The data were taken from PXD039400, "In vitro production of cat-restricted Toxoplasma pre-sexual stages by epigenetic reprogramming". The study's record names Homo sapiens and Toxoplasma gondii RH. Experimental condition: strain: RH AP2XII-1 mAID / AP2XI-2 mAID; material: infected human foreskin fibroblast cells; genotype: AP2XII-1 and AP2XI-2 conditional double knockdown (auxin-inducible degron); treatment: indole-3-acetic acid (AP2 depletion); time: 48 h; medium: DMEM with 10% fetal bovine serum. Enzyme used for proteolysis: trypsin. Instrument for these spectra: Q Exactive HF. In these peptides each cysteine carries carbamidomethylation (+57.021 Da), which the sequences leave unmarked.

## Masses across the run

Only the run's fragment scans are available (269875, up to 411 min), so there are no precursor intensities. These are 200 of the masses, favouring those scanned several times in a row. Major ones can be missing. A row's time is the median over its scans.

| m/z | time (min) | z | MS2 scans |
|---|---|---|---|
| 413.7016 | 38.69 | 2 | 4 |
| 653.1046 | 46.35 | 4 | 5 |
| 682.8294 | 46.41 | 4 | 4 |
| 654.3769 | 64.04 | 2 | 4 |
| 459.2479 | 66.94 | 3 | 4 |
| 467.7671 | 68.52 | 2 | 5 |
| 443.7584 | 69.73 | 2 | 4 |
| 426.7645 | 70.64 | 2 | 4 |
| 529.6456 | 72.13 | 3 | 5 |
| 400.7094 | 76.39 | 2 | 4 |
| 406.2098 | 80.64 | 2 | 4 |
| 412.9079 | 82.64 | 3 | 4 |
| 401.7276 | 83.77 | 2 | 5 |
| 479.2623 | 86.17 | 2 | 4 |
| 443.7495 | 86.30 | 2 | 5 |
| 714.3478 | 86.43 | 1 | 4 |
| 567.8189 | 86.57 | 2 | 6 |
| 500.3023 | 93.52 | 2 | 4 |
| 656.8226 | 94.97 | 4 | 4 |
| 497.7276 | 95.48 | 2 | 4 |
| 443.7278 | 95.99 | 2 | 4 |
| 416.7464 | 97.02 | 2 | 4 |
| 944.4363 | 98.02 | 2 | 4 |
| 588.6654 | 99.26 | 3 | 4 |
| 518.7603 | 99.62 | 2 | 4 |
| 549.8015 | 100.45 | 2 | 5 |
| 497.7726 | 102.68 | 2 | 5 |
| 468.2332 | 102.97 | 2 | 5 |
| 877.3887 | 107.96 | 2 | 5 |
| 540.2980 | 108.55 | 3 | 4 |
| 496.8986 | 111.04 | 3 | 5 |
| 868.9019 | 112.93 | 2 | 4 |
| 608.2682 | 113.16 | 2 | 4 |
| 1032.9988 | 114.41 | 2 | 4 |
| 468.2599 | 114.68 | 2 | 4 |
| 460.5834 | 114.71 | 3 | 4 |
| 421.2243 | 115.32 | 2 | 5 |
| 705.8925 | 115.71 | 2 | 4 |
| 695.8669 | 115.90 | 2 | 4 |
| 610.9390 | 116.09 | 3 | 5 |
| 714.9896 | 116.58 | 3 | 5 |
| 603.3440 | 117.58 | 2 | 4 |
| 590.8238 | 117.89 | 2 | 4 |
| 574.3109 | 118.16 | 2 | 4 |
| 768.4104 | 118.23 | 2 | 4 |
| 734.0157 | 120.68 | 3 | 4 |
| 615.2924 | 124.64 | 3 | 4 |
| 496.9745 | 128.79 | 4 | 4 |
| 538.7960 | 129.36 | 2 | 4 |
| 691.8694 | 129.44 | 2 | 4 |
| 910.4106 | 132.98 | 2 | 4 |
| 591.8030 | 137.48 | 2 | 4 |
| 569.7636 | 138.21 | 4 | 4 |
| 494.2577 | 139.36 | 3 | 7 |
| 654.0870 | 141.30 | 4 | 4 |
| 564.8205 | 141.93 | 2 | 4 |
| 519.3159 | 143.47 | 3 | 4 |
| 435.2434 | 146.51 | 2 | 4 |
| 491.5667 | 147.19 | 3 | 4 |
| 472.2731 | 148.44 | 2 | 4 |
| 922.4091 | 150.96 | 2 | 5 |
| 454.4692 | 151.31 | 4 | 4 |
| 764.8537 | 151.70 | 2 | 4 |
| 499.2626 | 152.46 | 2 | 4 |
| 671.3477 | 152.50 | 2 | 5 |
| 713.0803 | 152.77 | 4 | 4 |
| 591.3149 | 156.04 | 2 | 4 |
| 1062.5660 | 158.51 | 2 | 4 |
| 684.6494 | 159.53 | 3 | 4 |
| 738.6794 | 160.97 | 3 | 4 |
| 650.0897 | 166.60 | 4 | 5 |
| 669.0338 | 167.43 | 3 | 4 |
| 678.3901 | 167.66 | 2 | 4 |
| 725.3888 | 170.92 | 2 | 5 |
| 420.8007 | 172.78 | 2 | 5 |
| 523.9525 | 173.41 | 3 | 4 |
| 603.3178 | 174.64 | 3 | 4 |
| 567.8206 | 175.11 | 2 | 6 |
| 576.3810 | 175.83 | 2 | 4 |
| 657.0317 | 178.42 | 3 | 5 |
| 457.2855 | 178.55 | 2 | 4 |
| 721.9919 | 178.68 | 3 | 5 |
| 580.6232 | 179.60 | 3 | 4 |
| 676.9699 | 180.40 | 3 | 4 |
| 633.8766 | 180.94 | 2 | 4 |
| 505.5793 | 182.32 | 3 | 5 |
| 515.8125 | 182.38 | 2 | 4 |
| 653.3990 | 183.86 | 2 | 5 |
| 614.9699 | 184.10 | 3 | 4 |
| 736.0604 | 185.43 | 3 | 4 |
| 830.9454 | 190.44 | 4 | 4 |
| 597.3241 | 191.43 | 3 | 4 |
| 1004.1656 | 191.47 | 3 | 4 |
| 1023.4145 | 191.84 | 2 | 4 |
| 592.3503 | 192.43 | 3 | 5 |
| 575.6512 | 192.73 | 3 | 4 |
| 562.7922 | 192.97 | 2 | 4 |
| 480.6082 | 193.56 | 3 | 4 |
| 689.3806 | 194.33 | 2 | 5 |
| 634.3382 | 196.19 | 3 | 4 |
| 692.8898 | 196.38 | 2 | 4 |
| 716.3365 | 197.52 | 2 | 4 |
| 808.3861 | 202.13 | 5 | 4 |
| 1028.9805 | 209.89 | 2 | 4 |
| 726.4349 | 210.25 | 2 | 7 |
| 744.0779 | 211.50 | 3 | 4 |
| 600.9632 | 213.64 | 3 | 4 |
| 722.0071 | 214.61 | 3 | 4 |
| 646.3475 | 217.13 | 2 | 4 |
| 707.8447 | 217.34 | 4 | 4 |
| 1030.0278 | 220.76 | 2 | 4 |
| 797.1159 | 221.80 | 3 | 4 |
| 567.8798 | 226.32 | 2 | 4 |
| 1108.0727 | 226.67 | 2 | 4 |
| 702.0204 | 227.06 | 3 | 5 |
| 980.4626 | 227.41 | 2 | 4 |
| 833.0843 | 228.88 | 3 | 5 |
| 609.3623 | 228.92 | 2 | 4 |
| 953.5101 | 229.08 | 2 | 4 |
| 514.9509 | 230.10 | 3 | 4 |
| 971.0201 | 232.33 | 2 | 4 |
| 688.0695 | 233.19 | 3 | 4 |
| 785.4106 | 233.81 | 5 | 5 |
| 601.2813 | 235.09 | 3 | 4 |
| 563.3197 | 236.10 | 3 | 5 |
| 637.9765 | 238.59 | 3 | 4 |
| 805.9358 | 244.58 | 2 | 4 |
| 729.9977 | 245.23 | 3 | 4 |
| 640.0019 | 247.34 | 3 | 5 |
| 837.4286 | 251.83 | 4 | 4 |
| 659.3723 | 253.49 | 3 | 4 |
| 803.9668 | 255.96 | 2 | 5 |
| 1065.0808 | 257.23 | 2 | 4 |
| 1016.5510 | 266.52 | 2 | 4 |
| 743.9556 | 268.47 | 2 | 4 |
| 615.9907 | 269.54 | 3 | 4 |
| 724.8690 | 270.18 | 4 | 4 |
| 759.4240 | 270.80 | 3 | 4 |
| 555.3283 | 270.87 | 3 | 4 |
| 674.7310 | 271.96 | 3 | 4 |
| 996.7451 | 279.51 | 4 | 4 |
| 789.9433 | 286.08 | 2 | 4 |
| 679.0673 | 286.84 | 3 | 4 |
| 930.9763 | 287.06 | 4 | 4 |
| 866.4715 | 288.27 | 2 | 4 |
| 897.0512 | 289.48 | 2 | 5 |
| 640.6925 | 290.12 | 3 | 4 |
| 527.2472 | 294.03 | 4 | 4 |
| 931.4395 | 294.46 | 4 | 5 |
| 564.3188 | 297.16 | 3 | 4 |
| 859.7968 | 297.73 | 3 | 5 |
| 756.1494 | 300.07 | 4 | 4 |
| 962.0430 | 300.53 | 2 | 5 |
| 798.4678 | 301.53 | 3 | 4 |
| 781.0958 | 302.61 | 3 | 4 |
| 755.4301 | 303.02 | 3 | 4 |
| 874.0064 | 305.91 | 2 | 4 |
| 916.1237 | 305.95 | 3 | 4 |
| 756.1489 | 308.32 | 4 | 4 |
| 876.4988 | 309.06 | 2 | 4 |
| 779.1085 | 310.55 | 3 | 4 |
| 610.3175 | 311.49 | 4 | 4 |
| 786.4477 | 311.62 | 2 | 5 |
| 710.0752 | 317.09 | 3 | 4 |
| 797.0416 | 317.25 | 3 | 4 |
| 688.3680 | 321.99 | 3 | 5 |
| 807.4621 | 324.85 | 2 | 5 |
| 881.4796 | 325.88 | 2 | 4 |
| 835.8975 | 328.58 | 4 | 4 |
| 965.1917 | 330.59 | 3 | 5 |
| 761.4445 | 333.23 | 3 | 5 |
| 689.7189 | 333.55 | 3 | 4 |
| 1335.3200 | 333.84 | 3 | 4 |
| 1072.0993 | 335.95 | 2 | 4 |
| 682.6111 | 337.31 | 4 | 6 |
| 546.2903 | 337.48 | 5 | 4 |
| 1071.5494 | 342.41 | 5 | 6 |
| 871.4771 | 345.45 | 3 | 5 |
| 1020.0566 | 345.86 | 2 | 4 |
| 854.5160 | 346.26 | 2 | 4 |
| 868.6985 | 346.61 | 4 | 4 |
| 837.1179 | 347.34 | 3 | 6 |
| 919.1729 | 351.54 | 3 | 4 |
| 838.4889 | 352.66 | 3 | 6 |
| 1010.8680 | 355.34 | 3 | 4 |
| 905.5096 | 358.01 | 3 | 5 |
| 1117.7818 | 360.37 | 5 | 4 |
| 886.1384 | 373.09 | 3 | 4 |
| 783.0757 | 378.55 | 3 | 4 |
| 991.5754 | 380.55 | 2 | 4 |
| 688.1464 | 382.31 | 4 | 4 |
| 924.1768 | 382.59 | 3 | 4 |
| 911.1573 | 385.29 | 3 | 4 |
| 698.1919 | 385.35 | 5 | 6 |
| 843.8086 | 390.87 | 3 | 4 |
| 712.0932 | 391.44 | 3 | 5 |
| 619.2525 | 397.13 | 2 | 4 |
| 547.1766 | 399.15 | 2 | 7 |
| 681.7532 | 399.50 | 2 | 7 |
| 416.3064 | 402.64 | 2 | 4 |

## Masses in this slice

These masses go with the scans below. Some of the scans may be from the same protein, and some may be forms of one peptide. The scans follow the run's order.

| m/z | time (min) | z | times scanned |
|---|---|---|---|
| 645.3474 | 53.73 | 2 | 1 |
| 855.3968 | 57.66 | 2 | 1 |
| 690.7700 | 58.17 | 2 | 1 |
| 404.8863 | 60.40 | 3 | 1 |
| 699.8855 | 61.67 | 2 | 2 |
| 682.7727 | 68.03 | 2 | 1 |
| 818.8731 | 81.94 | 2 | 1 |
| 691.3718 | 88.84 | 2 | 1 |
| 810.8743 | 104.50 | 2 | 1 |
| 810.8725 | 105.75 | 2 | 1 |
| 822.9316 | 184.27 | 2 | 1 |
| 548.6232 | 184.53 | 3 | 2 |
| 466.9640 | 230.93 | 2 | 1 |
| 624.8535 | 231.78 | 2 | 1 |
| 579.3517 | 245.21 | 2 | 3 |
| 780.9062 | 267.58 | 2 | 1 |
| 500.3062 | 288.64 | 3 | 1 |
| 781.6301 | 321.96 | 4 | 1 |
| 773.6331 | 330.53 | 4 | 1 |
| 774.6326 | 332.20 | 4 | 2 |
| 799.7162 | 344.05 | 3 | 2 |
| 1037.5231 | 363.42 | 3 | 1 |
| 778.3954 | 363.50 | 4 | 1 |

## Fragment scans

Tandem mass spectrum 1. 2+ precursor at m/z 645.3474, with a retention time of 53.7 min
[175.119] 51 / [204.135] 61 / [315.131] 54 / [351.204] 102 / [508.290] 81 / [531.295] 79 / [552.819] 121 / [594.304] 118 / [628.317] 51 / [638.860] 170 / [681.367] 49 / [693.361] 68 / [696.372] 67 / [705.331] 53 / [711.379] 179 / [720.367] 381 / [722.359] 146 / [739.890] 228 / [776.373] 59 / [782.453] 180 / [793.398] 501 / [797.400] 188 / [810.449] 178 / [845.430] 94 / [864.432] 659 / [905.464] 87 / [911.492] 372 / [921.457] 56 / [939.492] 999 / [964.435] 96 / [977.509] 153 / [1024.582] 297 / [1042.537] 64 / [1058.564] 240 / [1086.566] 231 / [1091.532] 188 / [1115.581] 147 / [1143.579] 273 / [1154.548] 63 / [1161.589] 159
Fragment annotation: 204.135 y2 +GK, 351.204 y3 +F, 531.295 y10(2+), 711.379 b7, 810.449 b8 +V, 939.492 b9 +E, 1086.566 b10 +F, 1143.579 b11 +G, 782.453 a8, 911.492 a9, 1058.564 a10, 1115.581 a11
Matches:
1. IDRPAGTVEFGK [0.99]

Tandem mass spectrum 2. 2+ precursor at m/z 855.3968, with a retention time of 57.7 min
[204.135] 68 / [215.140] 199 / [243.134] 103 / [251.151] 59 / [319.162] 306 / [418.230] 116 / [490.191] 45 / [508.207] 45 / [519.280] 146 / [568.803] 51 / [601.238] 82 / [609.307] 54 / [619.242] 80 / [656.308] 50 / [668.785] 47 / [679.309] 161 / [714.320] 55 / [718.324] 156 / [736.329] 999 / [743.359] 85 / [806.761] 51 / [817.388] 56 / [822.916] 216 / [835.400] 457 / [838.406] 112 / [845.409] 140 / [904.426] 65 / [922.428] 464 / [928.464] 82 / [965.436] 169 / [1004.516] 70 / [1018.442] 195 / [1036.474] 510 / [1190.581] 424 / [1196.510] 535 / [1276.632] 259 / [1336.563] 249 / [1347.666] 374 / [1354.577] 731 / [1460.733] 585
Fragment annotation: 204.135 y2 +GK, 319.162 y3 +D, 418.230 y4 +V, 519.280 y5 +T, 679.309 y6 +C, 736.329 y7 +G, 835.400 y8 +V, 922.428 y9 +S, 1036.474 y10 +N, 1196.510 y11 +C, 1354.577 y13 +GT, 243.134 b2 +EI, 718.324 y7-18, 817.388 y8-18, 904.426 y9-18, 1336.563 y13-18, 668.785 y13-18(2+), 656.308 b6-18, 215.140 a2
Matches:
1. EILGTCNSVGCTVDGK [0.99]

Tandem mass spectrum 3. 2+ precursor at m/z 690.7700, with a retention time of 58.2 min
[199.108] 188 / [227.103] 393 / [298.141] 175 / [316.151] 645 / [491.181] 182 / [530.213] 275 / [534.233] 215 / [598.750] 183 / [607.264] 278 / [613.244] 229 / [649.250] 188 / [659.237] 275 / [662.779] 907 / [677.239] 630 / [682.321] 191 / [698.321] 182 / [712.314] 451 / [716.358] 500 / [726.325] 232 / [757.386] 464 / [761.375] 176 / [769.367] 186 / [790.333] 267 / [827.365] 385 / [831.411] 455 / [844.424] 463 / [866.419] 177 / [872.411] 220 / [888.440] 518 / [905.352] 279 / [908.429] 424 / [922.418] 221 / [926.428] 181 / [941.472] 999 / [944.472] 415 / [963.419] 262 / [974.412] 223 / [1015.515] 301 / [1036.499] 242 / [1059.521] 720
Fragment annotation: 316.151 y3 +PEA, 491.181 b4, 677.239 b6 +GE, 790.333 b7 +I, 905.352 b8 +D, 298.141 y3-18, 613.244 b6-64, 659.237 b6-18, 649.250 a6
Matches:
1. M(ox)LDDGEIDCPEA [0.90]

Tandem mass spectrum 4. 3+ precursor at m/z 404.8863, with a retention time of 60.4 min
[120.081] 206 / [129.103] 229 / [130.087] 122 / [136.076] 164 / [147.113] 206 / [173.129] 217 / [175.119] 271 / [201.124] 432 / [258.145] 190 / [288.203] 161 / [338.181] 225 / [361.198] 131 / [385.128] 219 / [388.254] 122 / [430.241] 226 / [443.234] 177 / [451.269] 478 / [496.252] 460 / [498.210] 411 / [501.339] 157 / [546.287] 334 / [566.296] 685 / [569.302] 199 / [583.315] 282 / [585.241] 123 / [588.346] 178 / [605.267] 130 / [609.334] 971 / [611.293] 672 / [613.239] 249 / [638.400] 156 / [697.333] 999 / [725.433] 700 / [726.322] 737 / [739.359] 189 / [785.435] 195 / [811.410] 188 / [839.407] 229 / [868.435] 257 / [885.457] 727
Fragment annotation: 147.113 y1 +K, 388.254 y3 +IQ, 501.339 y4 +L, 638.400 y5 +H, 725.433 y6 +S, 885.457 y7 +C, 443.234 y7(2+), 129.103 y1-18, 130.087 y1-17, 258.145 y2-17, 868.435 y7-17, 338.181 SHL internal, 385.128 CSH internal, 451.269 SHLI internal, 498.210 LCSH internal
Matches:
1. VDLCSHLIQK [0.99]

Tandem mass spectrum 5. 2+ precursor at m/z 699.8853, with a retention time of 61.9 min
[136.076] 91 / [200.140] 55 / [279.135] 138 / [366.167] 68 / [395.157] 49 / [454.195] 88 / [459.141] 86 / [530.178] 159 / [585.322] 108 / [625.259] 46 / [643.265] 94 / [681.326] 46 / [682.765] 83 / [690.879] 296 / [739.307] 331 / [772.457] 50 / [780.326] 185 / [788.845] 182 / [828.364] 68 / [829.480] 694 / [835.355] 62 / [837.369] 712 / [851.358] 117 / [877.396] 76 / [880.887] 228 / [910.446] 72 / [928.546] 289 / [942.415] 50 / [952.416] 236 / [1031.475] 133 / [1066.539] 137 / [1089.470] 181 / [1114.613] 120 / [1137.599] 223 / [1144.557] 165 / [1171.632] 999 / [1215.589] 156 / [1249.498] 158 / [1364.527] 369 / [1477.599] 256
Fragment annotation: 772.457 y8, 829.480 y9 +G, 928.546 y10 +V, 1114.613 y12 +GE, 1171.632 y13 +G, 454.195 b5-17, 681.326 b8-17, 1137.599 b13-18, 200.140 a2, 690.879 precursor-18(2+)
Matches:
1. QVGGEVGASSVLAPK [0.90]

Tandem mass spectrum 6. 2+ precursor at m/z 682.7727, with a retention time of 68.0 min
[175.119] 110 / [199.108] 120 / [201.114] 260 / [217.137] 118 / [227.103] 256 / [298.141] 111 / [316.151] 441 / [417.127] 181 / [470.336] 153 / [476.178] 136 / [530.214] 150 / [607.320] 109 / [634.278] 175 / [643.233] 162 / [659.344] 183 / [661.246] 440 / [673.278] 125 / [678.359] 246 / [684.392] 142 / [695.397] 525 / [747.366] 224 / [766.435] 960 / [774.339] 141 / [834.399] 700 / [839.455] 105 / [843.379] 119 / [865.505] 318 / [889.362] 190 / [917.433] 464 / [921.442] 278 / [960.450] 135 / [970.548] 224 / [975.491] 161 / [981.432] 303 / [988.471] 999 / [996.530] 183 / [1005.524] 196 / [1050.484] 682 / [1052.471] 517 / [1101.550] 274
Compared with scan 3, the neutral mass is about 15.99 Da lighter. The peaks in common include that scan's y3. Shifted by that mass: scan 3's b6 to 661.246, b7 to 774.339, b8 to 889.362.
Fragment annotation: 316.151 y3 +PEA, 476.178 y4 +C, 661.246 b6, 774.339 b7 +I, 889.362 b8 +D, 298.141 y3-18, 643.233 b6-18, 217.137 a2
Matches:
1. MLDDGEIDCPEA [0.90]
Likely also present: LGHADLAQDEMVAGGGHIVR/3 at m/z 682.68, with 175.119 y1, 607.320 b6, 678.359 b7, 695.397 y7, 766.435 y8, 865.505 y9, 921.442 b9, 1050.484 b10

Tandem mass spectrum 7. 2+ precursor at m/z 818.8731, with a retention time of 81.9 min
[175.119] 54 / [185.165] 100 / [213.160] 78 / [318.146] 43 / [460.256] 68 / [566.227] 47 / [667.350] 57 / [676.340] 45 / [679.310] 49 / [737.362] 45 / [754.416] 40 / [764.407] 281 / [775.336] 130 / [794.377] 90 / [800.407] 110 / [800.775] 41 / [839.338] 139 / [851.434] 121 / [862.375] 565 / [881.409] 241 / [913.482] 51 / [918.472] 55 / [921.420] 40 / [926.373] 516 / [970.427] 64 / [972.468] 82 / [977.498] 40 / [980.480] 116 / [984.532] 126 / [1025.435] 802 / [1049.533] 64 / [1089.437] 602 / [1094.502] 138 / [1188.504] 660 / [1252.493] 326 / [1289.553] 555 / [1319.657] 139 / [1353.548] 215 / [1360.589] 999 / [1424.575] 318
Fragment annotation: 175.119 y1 +R, 566.227 y4 +EM(ox)D, 679.310 y5 +I, 839.338 y6 +C, 926.373 y7 +S, 1089.437 y8 +Y, 1252.493 y9 +Y, 1353.548 y10 +T, 1424.575 y11 +A, 213.160 b2 +VI, 775.336 y6-64, 862.375 y7-64, 1025.435 y8-64, 1188.504 y9-64, 1289.553 y10-64, 1360.589 y11-64, 185.165 a2
Matches:
1. VIATYYSCIEM(ox)DR [0.99]

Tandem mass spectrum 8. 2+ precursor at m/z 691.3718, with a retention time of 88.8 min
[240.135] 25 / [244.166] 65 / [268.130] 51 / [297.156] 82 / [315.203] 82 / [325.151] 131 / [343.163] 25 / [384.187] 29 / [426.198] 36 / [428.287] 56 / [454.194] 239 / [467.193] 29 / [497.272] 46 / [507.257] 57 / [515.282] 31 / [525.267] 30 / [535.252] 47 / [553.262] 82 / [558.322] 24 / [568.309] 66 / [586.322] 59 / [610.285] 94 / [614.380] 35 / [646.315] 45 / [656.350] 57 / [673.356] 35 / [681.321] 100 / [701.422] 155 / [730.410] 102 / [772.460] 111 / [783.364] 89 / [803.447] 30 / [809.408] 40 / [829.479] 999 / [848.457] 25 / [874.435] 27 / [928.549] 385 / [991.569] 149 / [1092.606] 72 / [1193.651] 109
Relative to scan 5, the neutral mass is about 17.03 Da lighter. The peaks in common include that scan's y8, y9 and y10.
Fragment annotation: 244.166 y2 +PK, 315.203 y3 +A, 428.287 y4 +L, 701.422 y7 +SSV, 772.460 y8 +A, 829.479 y9 +G, 928.549 y10 +V, 586.322 y13(2+) +GGE, 268.130 b3 +(pyro)-QVG, 325.151 b4 +G, 454.194 b5 +E, 553.262 b6 +V, 610.285 b7 +G, 681.321 b8 +A, 535.252 b6-18, 240.135 a3, 297.156 a4, 426.198 a5, 525.267 a6, 343.163 VGGE internal
Matches:
1. (pyro)-QVGGEVGASSVLAPK [0.99]

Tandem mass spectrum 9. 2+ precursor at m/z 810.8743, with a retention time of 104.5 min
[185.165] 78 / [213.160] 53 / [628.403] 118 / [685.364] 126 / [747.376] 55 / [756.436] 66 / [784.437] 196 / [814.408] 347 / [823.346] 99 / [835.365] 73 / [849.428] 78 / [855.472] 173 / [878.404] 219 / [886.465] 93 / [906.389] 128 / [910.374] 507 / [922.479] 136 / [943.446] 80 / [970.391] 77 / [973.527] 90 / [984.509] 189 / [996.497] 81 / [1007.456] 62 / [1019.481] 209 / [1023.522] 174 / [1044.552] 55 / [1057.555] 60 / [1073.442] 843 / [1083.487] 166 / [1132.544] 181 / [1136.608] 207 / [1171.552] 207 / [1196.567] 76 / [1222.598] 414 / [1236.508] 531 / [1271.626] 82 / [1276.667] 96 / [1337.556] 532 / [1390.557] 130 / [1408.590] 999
Against scan 7, this peptide measures about 16.00 Da lighter. The peaks in common include scan 7's b2. Shifted by that mass: scan 7's y6 to 823.346, y7 to 910.374, y8 to 1073.442, y9 to 1236.508, y10 to 1337.556.
Fragment annotation: 823.346 y6, 910.374 y7 +S, 1073.442 y8 +Y, 1236.508 y9 +Y, 1337.556 y10 +T, 1408.590 y11 +A, 213.160 b2 +VI, 185.165 a2
Matches:
1. VIATYYSCIEMDR [0.99]

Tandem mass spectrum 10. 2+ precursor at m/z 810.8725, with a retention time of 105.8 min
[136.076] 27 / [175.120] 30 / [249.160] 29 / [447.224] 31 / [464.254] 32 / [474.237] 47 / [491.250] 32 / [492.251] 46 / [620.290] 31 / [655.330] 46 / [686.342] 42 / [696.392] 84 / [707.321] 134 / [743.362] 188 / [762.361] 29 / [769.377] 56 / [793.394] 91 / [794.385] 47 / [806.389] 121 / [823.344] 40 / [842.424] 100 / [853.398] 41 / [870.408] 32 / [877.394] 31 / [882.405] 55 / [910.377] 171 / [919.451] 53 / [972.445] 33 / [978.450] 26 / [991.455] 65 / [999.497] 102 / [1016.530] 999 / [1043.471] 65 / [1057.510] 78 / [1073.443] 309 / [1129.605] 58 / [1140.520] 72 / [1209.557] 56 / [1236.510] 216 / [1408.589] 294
Same precursor as scan 9. Shared peaks include that scan's y6, y7, y8, y9 and y11.
Fragment annotation: 175.120 y1 +R, 823.344 y6, 910.377 y7 +S, 1073.443 y8 +Y, 1236.510 y9 +Y, 1408.589 y11 +AT, 136.076 Y immonium
Matches:
1. VIATYYSCIEMDR [0.99]
Likely also present: LYGSAIPIVSEENTK/2 at m/z 810.93, with 491.250 y4, 620.290 y5, 707.321 y6, 806.389 y7, 1016.530 y9, 1129.605 y10

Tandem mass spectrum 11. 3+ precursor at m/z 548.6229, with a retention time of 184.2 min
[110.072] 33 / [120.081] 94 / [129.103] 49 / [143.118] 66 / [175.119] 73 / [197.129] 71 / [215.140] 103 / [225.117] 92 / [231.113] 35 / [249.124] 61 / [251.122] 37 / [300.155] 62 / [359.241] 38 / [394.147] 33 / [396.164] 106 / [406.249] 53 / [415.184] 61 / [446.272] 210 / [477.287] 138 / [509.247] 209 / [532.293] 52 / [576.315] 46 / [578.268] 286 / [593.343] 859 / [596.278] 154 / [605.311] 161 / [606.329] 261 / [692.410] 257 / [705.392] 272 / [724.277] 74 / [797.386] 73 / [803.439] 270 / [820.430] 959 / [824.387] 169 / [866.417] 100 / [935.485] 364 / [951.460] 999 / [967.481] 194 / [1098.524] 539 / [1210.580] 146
Fragment annotation: 175.119 y1 +R, 359.241 y3 +IA, 446.272 y4 +S, 593.343 y5 +F, 692.410 y6 +V, 396.164 b4, 509.247 b5 +L, 596.278 b6 +S, 824.387 b8 +LD, 576.315 y5-17, 803.439 y7-17, 578.268 b6-18, 110.072 H immonium, 120.081 F immonium
Matches:
1. HSGNLSLDQVFSIAR [0.99]

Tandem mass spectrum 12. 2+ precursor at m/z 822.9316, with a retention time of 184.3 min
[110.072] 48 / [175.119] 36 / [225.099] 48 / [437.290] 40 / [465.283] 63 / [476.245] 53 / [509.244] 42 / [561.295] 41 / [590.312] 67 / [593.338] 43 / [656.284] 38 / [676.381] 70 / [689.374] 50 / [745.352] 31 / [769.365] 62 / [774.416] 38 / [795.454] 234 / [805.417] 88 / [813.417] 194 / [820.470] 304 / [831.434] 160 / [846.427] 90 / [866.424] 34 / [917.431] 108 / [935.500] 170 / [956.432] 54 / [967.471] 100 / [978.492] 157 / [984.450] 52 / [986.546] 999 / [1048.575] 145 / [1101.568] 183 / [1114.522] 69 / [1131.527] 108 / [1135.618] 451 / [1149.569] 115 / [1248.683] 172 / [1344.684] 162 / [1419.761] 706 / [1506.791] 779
Fragment annotation: 175.119 y1 +R, 593.338 y5, 820.470 y7 +QV, 935.500 y8 +D, 1048.575 y9 +L, 1135.618 y10 +S, 1248.683 y11 +L, 1419.761 y13 +GN, 1506.791 y14 +S, 225.099 b2 +HS, 509.244 b5 +GNL, 813.417 precursor-18(2+), 110.072 H immonium
Matches:
1. HSGNLSLDQVFSIAR picked at isotope +1 [0.99]

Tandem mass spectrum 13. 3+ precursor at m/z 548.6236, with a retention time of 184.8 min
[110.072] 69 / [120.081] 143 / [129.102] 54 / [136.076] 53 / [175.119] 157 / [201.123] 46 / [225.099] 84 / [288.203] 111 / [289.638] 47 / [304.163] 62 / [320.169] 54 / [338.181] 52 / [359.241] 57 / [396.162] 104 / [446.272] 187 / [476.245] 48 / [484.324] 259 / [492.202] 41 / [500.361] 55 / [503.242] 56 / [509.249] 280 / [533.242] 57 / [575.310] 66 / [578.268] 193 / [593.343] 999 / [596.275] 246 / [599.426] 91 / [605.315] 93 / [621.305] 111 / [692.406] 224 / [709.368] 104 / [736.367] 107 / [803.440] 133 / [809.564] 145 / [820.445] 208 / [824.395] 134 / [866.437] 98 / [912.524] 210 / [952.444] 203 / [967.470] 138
Same precursor as scan 11. The peaks in common include scan 11's b5, b6, b8, y1, y3, y4, y5 and y6.
Fragment annotation: 175.119 y1 +R, 359.241 y3 +IA, 446.272 y4 +S, 593.343 y5 +F, 692.406 y6 +V, 225.099 b2 +HS, 396.162 b4 +GN, 509.249 b5 +L, 596.275 b6 +S, 709.368 b7 +L, 824.395 b8 +D, 952.444 b9 +Q, 803.440 y7-17, 578.268 b6-18, 289.638 b6-18(2+), 201.123 LS internal, 110.072 H immonium, 120.081 F immonium
Matches:
1. HSGNLSLDQVFSIAR [0.99]

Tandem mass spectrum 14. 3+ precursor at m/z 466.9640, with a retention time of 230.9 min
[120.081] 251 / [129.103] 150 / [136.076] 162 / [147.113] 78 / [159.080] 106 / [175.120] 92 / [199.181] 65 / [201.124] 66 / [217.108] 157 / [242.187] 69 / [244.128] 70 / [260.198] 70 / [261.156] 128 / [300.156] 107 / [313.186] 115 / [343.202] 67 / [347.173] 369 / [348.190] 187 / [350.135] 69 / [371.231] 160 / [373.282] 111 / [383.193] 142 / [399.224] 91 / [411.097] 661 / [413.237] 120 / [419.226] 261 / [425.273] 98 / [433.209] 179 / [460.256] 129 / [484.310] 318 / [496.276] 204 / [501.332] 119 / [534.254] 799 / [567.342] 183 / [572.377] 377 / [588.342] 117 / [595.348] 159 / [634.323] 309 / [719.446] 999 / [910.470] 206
Fragment annotation: 147.113 y1 +K, 260.198 y2 +L, 373.282 y3 +L, 572.377 y5 +AQ, 719.446 y6 +F, 242.187 b2 +LK, 371.231 b3 +E, 484.310 b4 +I, 129.103 y1-18, 313.186 AQL internal, 347.173 FAQ internal, 460.256 FAQL internal, 120.081 F immonium
Matches:
1. LKEIPVFAQLLK [0.99]

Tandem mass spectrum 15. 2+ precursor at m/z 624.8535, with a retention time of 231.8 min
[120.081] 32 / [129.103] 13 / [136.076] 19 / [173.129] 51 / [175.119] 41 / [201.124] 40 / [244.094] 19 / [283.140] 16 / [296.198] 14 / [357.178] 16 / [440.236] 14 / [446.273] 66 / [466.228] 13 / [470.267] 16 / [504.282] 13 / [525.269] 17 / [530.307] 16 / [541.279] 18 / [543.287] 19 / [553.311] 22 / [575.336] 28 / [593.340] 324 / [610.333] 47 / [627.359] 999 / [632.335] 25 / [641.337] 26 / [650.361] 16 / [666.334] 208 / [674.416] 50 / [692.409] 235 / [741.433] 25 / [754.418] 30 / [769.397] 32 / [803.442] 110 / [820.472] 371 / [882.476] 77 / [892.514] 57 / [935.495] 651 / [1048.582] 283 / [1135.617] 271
Compared with scan 11, the neutral mass is about 395.15 Da lighter. The peaks in common include scan 11's y1, y4, y5 and y6. Shifted by that mass: scan 11's b6 to 201.124 (b2 here).
Fragment annotation: 175.119 y1 +R, 446.273 y4 +SIA, 593.340 y5 +F, 692.409 y6 +V, 820.472 y7 +Q, 935.495 y8 +D, 1048.582 y9 +L, 1135.617 y10 +S, 201.124 b2 +LS, 803.442 b7, 575.336 y5-18, 296.198 b3-18, 173.129 a2, 244.094 DQ internal, 357.178 LDQ internal, 120.081 F immonium
Matches:
1. LSLDQVFSIAR [0.99]

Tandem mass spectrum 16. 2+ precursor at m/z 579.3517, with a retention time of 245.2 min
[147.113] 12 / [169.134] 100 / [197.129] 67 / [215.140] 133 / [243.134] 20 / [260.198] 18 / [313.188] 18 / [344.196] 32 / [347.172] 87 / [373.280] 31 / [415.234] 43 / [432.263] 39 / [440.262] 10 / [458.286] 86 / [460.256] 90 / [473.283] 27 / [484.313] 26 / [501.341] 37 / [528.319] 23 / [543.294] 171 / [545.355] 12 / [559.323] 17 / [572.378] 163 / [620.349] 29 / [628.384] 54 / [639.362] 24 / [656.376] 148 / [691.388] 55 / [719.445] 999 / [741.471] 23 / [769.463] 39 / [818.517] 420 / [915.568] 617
Relative to scan 14, this peptide measures about 241.18 Da lighter. The peaks in common include that scan's y1, y2, y3, y5 and y6. Shifted by that mass: scan 14's b4 to 243.134 (b2 here).
Fragment annotation: 147.113 y1 +K, 260.198 y2 +L, 373.280 y3 +L, 501.341 y4 +Q, 572.378 y5 +A, 719.445 y6 +F, 818.517 y7 +V, 915.568 y8 +P, 458.286 y8(2+), 243.134 b2 +EI, 484.313 y4-17, 215.140 a2, 169.134 PV-28 internal, 197.129 PV internal, 313.188 AQL internal, 344.196 PVF internal, 347.172 FAQ internal, 415.234 PVFA internal, 460.256 FAQL internal, 543.294 PVFAQ internal, 656.376 PVFAQL internal
Matches:
1. EIPVFAQLLK [0.99]

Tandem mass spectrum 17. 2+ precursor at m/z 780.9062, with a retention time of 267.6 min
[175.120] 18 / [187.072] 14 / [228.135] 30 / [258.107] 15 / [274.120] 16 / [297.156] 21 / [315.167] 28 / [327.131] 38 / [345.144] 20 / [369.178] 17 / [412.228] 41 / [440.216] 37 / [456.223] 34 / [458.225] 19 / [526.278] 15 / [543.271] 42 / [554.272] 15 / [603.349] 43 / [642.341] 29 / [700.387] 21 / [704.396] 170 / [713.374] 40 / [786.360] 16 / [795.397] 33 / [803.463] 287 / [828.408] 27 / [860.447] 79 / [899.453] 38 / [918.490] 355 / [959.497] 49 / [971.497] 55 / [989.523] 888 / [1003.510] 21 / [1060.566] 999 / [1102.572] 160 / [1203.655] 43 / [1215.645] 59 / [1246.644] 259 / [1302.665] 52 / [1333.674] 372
Fragment annotation: 175.120 y1 +R, 603.349 y5, 704.396 y6 +T, 803.463 y7 +V, 918.490 y8 +D, 989.523 y9 +A, 1060.566 y10 +A, 1246.644 y11 +W, 1333.674 y12 +S, 228.135 b2 +LN, 315.167 b3 +S, 297.156 b3-18, 554.272 b5-18, 274.120 SW internal
Matches:
1. LNSWAADVTSLLDR [0.99]
Likely also present: DAASLIEFAVMHAGK/2 at m/z 780.40, with 187.072 b2, 258.107 b3, 345.144 b4, 412.228 y4, 458.225 b5, 543.271 y5, 642.341 y6, 713.374 y7, 860.447 y8, 1102.572 y10

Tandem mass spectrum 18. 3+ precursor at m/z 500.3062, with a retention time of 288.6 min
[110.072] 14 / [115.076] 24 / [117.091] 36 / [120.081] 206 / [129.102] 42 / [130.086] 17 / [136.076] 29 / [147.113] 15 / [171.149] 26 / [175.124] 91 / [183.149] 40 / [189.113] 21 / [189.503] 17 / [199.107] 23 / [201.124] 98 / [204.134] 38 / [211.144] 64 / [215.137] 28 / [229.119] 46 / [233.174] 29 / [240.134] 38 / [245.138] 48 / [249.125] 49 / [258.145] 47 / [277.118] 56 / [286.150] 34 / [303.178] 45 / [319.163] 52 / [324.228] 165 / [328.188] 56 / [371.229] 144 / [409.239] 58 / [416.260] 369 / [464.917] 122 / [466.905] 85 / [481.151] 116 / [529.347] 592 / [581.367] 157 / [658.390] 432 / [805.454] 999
Fragment annotation: 303.178 y2 +QR, 416.260 y3 +L, 529.347 y4 +I, 658.390 y5 +E, 805.454 y6 +F, 258.145 b2 +EK, 581.367 b5 +PLL, 286.150 y2-17, 240.134 b2-18, 183.149 PL-28 internal, 211.144 PL internal, 249.125 FE-28 internal, 277.118 FE internal, 324.228 PLL internal, 120.081 F immonium
Matches:
1. EKPLLIFEILQR [0.98]

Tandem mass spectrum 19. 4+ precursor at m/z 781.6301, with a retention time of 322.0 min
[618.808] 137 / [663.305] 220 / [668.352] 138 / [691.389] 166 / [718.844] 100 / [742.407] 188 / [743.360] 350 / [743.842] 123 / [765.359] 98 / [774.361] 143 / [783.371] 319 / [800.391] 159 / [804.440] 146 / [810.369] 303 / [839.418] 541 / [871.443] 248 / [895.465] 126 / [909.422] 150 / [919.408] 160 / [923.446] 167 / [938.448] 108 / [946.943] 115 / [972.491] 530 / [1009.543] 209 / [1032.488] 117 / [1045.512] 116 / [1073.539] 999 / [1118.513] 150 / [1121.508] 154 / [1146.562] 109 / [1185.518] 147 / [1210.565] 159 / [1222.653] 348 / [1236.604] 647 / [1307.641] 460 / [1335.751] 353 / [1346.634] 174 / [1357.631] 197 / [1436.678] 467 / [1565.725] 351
Fragment annotation: 742.407 y5, 871.443 y6 +E, 972.491 y7 +T, 1073.539 y8 +T, 1236.604 y9 +Y, 618.808 y9(2+), 1307.641 y10 +A, 1436.678 y11 +E, 718.844 y11(2+), 1565.725 y12 +E, 783.371 y12(2+), 1118.513 b10, 1346.634 b12 +LD, 774.361 y12-18(2+), 938.448 y15-17(2+)
Matches:
1. NAEIGNKDFELDVLEEAYTTEHW(diox)LVR [0.35]

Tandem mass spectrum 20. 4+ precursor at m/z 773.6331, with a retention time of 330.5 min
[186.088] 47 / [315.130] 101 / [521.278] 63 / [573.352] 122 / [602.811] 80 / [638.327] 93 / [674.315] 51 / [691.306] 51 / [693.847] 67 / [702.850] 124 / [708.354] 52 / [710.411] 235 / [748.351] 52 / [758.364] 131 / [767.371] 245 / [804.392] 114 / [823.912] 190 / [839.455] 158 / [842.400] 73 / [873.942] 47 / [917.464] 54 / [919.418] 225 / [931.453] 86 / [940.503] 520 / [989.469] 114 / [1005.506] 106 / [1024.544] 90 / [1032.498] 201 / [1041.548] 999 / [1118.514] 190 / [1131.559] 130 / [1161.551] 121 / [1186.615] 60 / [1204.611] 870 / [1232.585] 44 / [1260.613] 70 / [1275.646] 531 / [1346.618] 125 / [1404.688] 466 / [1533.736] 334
Fragment annotation: 573.352 y4, 710.411 y5 +H, 839.455 y6 +E, 940.503 y7 +T, 1041.548 y8 +T, 521.278 y8(2+), 1204.611 y9 +Y, 602.811 y9(2+), 1275.646 y10 +A, 638.327 y10(2+), 1404.688 y11 +E, 702.850 y11(2+), 1533.736 y12 +E, 767.371 y12(2+), 823.912 y13(2+) +L, 186.088 b2 +NA, 315.130 b3 +E, 842.400 b8, 989.469 b9 +F, 1118.514 b10 +E, 1346.618 b12 +LD, 693.847 y11-18(2+), 758.364 y12-18(2+)
Matches:
1. NAEIGNKDFELDVLEEAYTTEHWLVR [0.99]

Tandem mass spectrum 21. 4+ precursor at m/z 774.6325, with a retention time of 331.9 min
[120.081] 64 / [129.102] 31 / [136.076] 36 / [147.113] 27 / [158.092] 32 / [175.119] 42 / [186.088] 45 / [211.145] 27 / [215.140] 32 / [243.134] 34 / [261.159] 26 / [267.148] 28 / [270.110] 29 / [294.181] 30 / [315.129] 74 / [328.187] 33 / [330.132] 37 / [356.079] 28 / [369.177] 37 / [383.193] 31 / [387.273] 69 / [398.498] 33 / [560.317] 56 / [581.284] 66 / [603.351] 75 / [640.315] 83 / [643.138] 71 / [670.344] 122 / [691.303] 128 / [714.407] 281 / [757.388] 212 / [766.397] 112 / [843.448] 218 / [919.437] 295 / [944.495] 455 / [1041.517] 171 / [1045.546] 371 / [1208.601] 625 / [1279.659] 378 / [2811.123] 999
Fragment annotation: 175.119 y1 +R, 387.273 y3 +LV, 714.407 y5 +HW(kyn), 843.448 y6 +E, 944.495 y7 +T, 1045.546 y8 +T, 1208.601 y9 +Y, 1279.659 y10 +A, 186.088 b2 +NA, 315.129 b3 +E, 560.317 y4-17, 158.092 a2, 215.140 EI-28 internal, 243.134 EI internal, 328.187 LDV internal, 330.132 EEA internal, 120.081 F immonium, 136.076 Y immonium
Matches:
1. NAEIGNKDFELDVLEEAYTTEHW(kyn)LVR [0.40]

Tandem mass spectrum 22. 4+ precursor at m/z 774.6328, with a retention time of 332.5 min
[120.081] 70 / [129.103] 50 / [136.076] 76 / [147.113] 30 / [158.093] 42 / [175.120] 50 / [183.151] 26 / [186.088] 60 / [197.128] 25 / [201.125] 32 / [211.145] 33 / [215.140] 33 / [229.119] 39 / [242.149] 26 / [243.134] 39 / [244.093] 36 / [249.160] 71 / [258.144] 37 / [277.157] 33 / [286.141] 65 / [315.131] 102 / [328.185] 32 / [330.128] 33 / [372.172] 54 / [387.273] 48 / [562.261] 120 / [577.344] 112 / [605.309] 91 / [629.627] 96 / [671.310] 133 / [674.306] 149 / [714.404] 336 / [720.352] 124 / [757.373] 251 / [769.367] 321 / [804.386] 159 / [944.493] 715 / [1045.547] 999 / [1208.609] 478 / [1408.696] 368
Fragment annotation: 175.120 y1 +R, 387.273 y3 +LV, 577.344 y4 +W(kyn), 714.404 y5 +H, 944.493 y7 +TE, 1045.547 y8 +T, 1208.609 y9 +Y, 1408.696 y11 +EA, 769.367 y12(2+) +E, 186.088 b2 +NA, 315.131 b3 +E, 158.093 a2, 201.125 LD-28 internal, 215.140 EI-28 internal, 229.119 LD internal, 243.134 EI internal, 328.185 LDV internal, 120.081 F immonium, 136.076 Y immonium
Matches:
1. NAEIGNKDFELDVLEEAYTTEHW(kyn)LVR [0.40]

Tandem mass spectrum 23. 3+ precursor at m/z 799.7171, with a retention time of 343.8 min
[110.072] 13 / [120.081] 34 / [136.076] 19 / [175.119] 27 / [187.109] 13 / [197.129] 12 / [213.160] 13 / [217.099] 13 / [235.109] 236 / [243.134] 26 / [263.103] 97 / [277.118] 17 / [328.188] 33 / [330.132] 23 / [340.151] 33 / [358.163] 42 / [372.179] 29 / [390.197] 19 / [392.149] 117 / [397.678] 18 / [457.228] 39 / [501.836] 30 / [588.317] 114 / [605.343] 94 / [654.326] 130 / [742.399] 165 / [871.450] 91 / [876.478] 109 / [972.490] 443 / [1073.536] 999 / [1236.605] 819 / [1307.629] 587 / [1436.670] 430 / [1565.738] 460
Fragment annotation: 175.119 y1 +R, 605.343 y4 +W(diox)LV, 742.399 y5 +H, 871.450 y6 +E, 972.490 y7 +T, 1073.536 y8 +T, 1236.605 y9 +Y, 1307.629 y10 +A, 654.326 y10(2+), 1436.670 y11 +E, 1565.738 y12 +E, 263.103 b2 +DF, 392.149 b3 +E, 588.317 y4-17, 235.109 a2, 213.160 VL internal, 243.134 EL internal, 277.118 FE internal, 328.188 LDV internal, 330.132 EEA internal, 340.151 ELD-18 internal, 358.163 ELD internal, 372.179 LEE internal, 457.228 ELDV internal, 110.072 H immonium, 120.081 F immonium, 136.076 Y immonium
Matches:
1. DFELDVLEEAYTTEHW(diox)LVR [0.85]

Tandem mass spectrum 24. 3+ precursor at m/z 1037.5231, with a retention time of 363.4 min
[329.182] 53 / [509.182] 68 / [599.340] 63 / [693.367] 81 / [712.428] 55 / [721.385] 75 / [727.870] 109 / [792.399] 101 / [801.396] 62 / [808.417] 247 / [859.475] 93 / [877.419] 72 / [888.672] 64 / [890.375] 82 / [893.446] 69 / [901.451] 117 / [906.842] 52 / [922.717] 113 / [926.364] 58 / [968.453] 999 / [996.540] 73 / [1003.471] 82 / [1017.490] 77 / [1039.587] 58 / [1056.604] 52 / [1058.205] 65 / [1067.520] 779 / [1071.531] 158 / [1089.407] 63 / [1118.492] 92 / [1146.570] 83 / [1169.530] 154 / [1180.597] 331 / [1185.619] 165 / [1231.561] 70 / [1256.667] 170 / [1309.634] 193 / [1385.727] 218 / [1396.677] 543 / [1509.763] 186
Fragment annotation: 721.385 y6, 808.417 y7 +S, 968.453 y8 +C, 1067.520 y9 +V, 1180.597 y10 +L, 1309.634 y11 +E, 1396.677 y12 +S, 1509.763 y13 +I, 599.340 b6, 712.428 b7 +I, 1056.604 b10 +TKD, 1185.619 b11 +E, 1256.667 b12 +A, 1385.727 b13 +E, 693.367 b13(2+), 801.396 b15(2+) +SE, 901.451 b17(2+) +IS, 329.182 y3-18, 1039.587 b10-17, 727.870 b14-18(2+), 792.399 b15-18(2+), 509.182 CSNF internal
Matches:
1. VASLLDITKDEAESEISELVCSNFIEAK [0.99]

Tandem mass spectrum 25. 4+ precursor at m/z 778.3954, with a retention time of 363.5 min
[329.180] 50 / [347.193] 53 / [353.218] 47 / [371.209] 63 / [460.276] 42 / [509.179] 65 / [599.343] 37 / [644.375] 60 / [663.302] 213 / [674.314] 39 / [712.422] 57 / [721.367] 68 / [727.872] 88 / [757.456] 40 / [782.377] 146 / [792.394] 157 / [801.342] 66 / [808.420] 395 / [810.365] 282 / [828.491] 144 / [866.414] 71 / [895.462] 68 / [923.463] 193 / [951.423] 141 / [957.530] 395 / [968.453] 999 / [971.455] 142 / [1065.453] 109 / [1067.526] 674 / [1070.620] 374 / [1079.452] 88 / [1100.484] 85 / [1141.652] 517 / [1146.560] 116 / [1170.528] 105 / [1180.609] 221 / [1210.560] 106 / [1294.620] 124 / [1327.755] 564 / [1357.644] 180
The same neutral mass as scan 24, at another charge and at about the same time. Recurring here: that scan's b6, b7, y7, y8, y9 and y10.
Fragment annotation: 347.193 y3 +EAK, 460.276 y4 +I, 808.420 y7 +SNF, 968.453 y8 +C, 1067.526 y9 +V, 1180.609 y10 +L, 599.343 b6, 712.422 b7 +I, 329.180 y3-18, 951.423 y8-17, 353.218 b4-18, 727.872 b14-18(2+), 792.394 b15-18(2+), 509.179 CSNF internal
Matches:
1. VASLLDITKDEAESEISELVCSNFIEAK [0.90]

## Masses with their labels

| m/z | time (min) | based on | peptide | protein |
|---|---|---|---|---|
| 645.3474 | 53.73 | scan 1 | IDRPAGTVEFGK | 26S proteasome non-ATPase regulatory subunit,putative (B9PKI5) |
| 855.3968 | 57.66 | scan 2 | EILGTCNSVGCTVDGK | 60S ribosomal protein L12, putative (B9PWY7) |
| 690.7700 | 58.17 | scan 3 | M(ox)LDDGEIDCPEA | 60S ribosomal protein L12, putative (B9PWY7) |
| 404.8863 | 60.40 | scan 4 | VDLCSHLIQK | 26S proteasome non-ATPase regulatory subunit,putative (B9PKI5) |
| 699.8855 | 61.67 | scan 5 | QVGGEVGASSVLAPK | 60S ribosomal protein L12, putative (B9PWY7) |
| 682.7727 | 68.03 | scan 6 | MLDDGEIDCPEA | 60S ribosomal protein L12, putative (B9PWY7) |
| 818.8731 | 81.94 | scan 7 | VIATYYSCIEM(ox)DR | 26S proteasome non-ATPase regulatory subunit,putative (B9PKI5) |
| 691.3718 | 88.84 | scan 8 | (pyro)-QVGGEVGASSVLAPK | 60S ribosomal protein L12, putative (B9PWY7) |
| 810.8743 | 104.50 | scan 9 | VIATYYSCIEMDR | 26S proteasome non-ATPase regulatory subunit,putative (B9PKI5) |
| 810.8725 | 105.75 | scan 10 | VIATYYSCIEMDR | 26S proteasome non-ATPase regulatory subunit,putative (B9PKI5) |
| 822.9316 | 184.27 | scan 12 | HSGNLSLDQVFSIAR picked at isotope +1 | 60S ribosomal protein L12, putative (B9PWY7) |
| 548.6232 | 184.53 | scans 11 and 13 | HSGNLSLDQVFSIAR | 60S ribosomal protein L12, putative (B9PWY7) |
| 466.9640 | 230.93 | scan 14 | LKEIPVFAQLLK | 26S proteasome non-ATPase regulatory subunit,putative (B9PKI5) |
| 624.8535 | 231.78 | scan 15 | LSLDQVFSIAR | 60S ribosomal protein L12, putative (B9PWY7) |
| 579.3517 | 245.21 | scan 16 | EIPVFAQLLK | 26S proteasome non-ATPase regulatory subunit,putative (B9PKI5) |
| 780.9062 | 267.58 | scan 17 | LNSWAADVTSLLDR | 26S proteasome non-ATPase regulatory subunit,putative (B9PKI5) |
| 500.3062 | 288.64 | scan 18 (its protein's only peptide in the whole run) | EKPLLIFEILQR | RPAP3 (rests on one peptide) |
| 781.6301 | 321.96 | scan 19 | NAEIGNKDFELDVLEEAYTTEHW(diox)LVR (only a guess) | STT3A, if the peptide is right |
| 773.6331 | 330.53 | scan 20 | NAEIGNKDFELDVLEEAYTTEHWLVR | STT3A |
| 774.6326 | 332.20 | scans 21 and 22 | NAEIGNKDFELDVLEEAYTTEHW(kyn)LVR (only a guess) | STT3A, if the peptide is right |
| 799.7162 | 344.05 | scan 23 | DFELDVLEEAYTTEHW(diox)LVR | STT3A |
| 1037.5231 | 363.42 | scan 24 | VASLLDITKDEAESEISELVCSNFIEAK | 26S proteasome non-ATPase regulatory subunit,putative (B9PKI5) |
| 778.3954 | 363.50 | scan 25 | VASLLDITKDEAESEISELVCSNFIEAK | 26S proteasome non-ATPase regulatory subunit,putative (B9PKI5) |

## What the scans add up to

- Scans 1, 4, 7, 9, 10, 14, 16, 17, 24 and 25: 7 peptides of 26S proteasome non-ATPase regulatory subunit,putative (BN1205_073380, B9PKI5, Toxoplasma gondii). These scans cover residues 321-332, 382-434 and 442-465 of its 485 residues.
- Scans 2, 3, 5, 6, 8, 11, 12, 13 and 15: 5 peptides of 60S ribosomal protein L12, putative (BN1205_057810, B9PWY7, Toxoplasma gondii). These scans cover residues 17-31, 100-114, 131-146 and 154-165 of its 165 residues.
- Scans 20 and 23: 2 peptides of Dolichyl-diphosphooligosaccharide--protein glycosyltransferase subunit STT3A (STT3A, P46977, Homo sapiens). These scans cover residues 665-690 of its 705 residues. Scans 19, 21 and 22 may belong here too.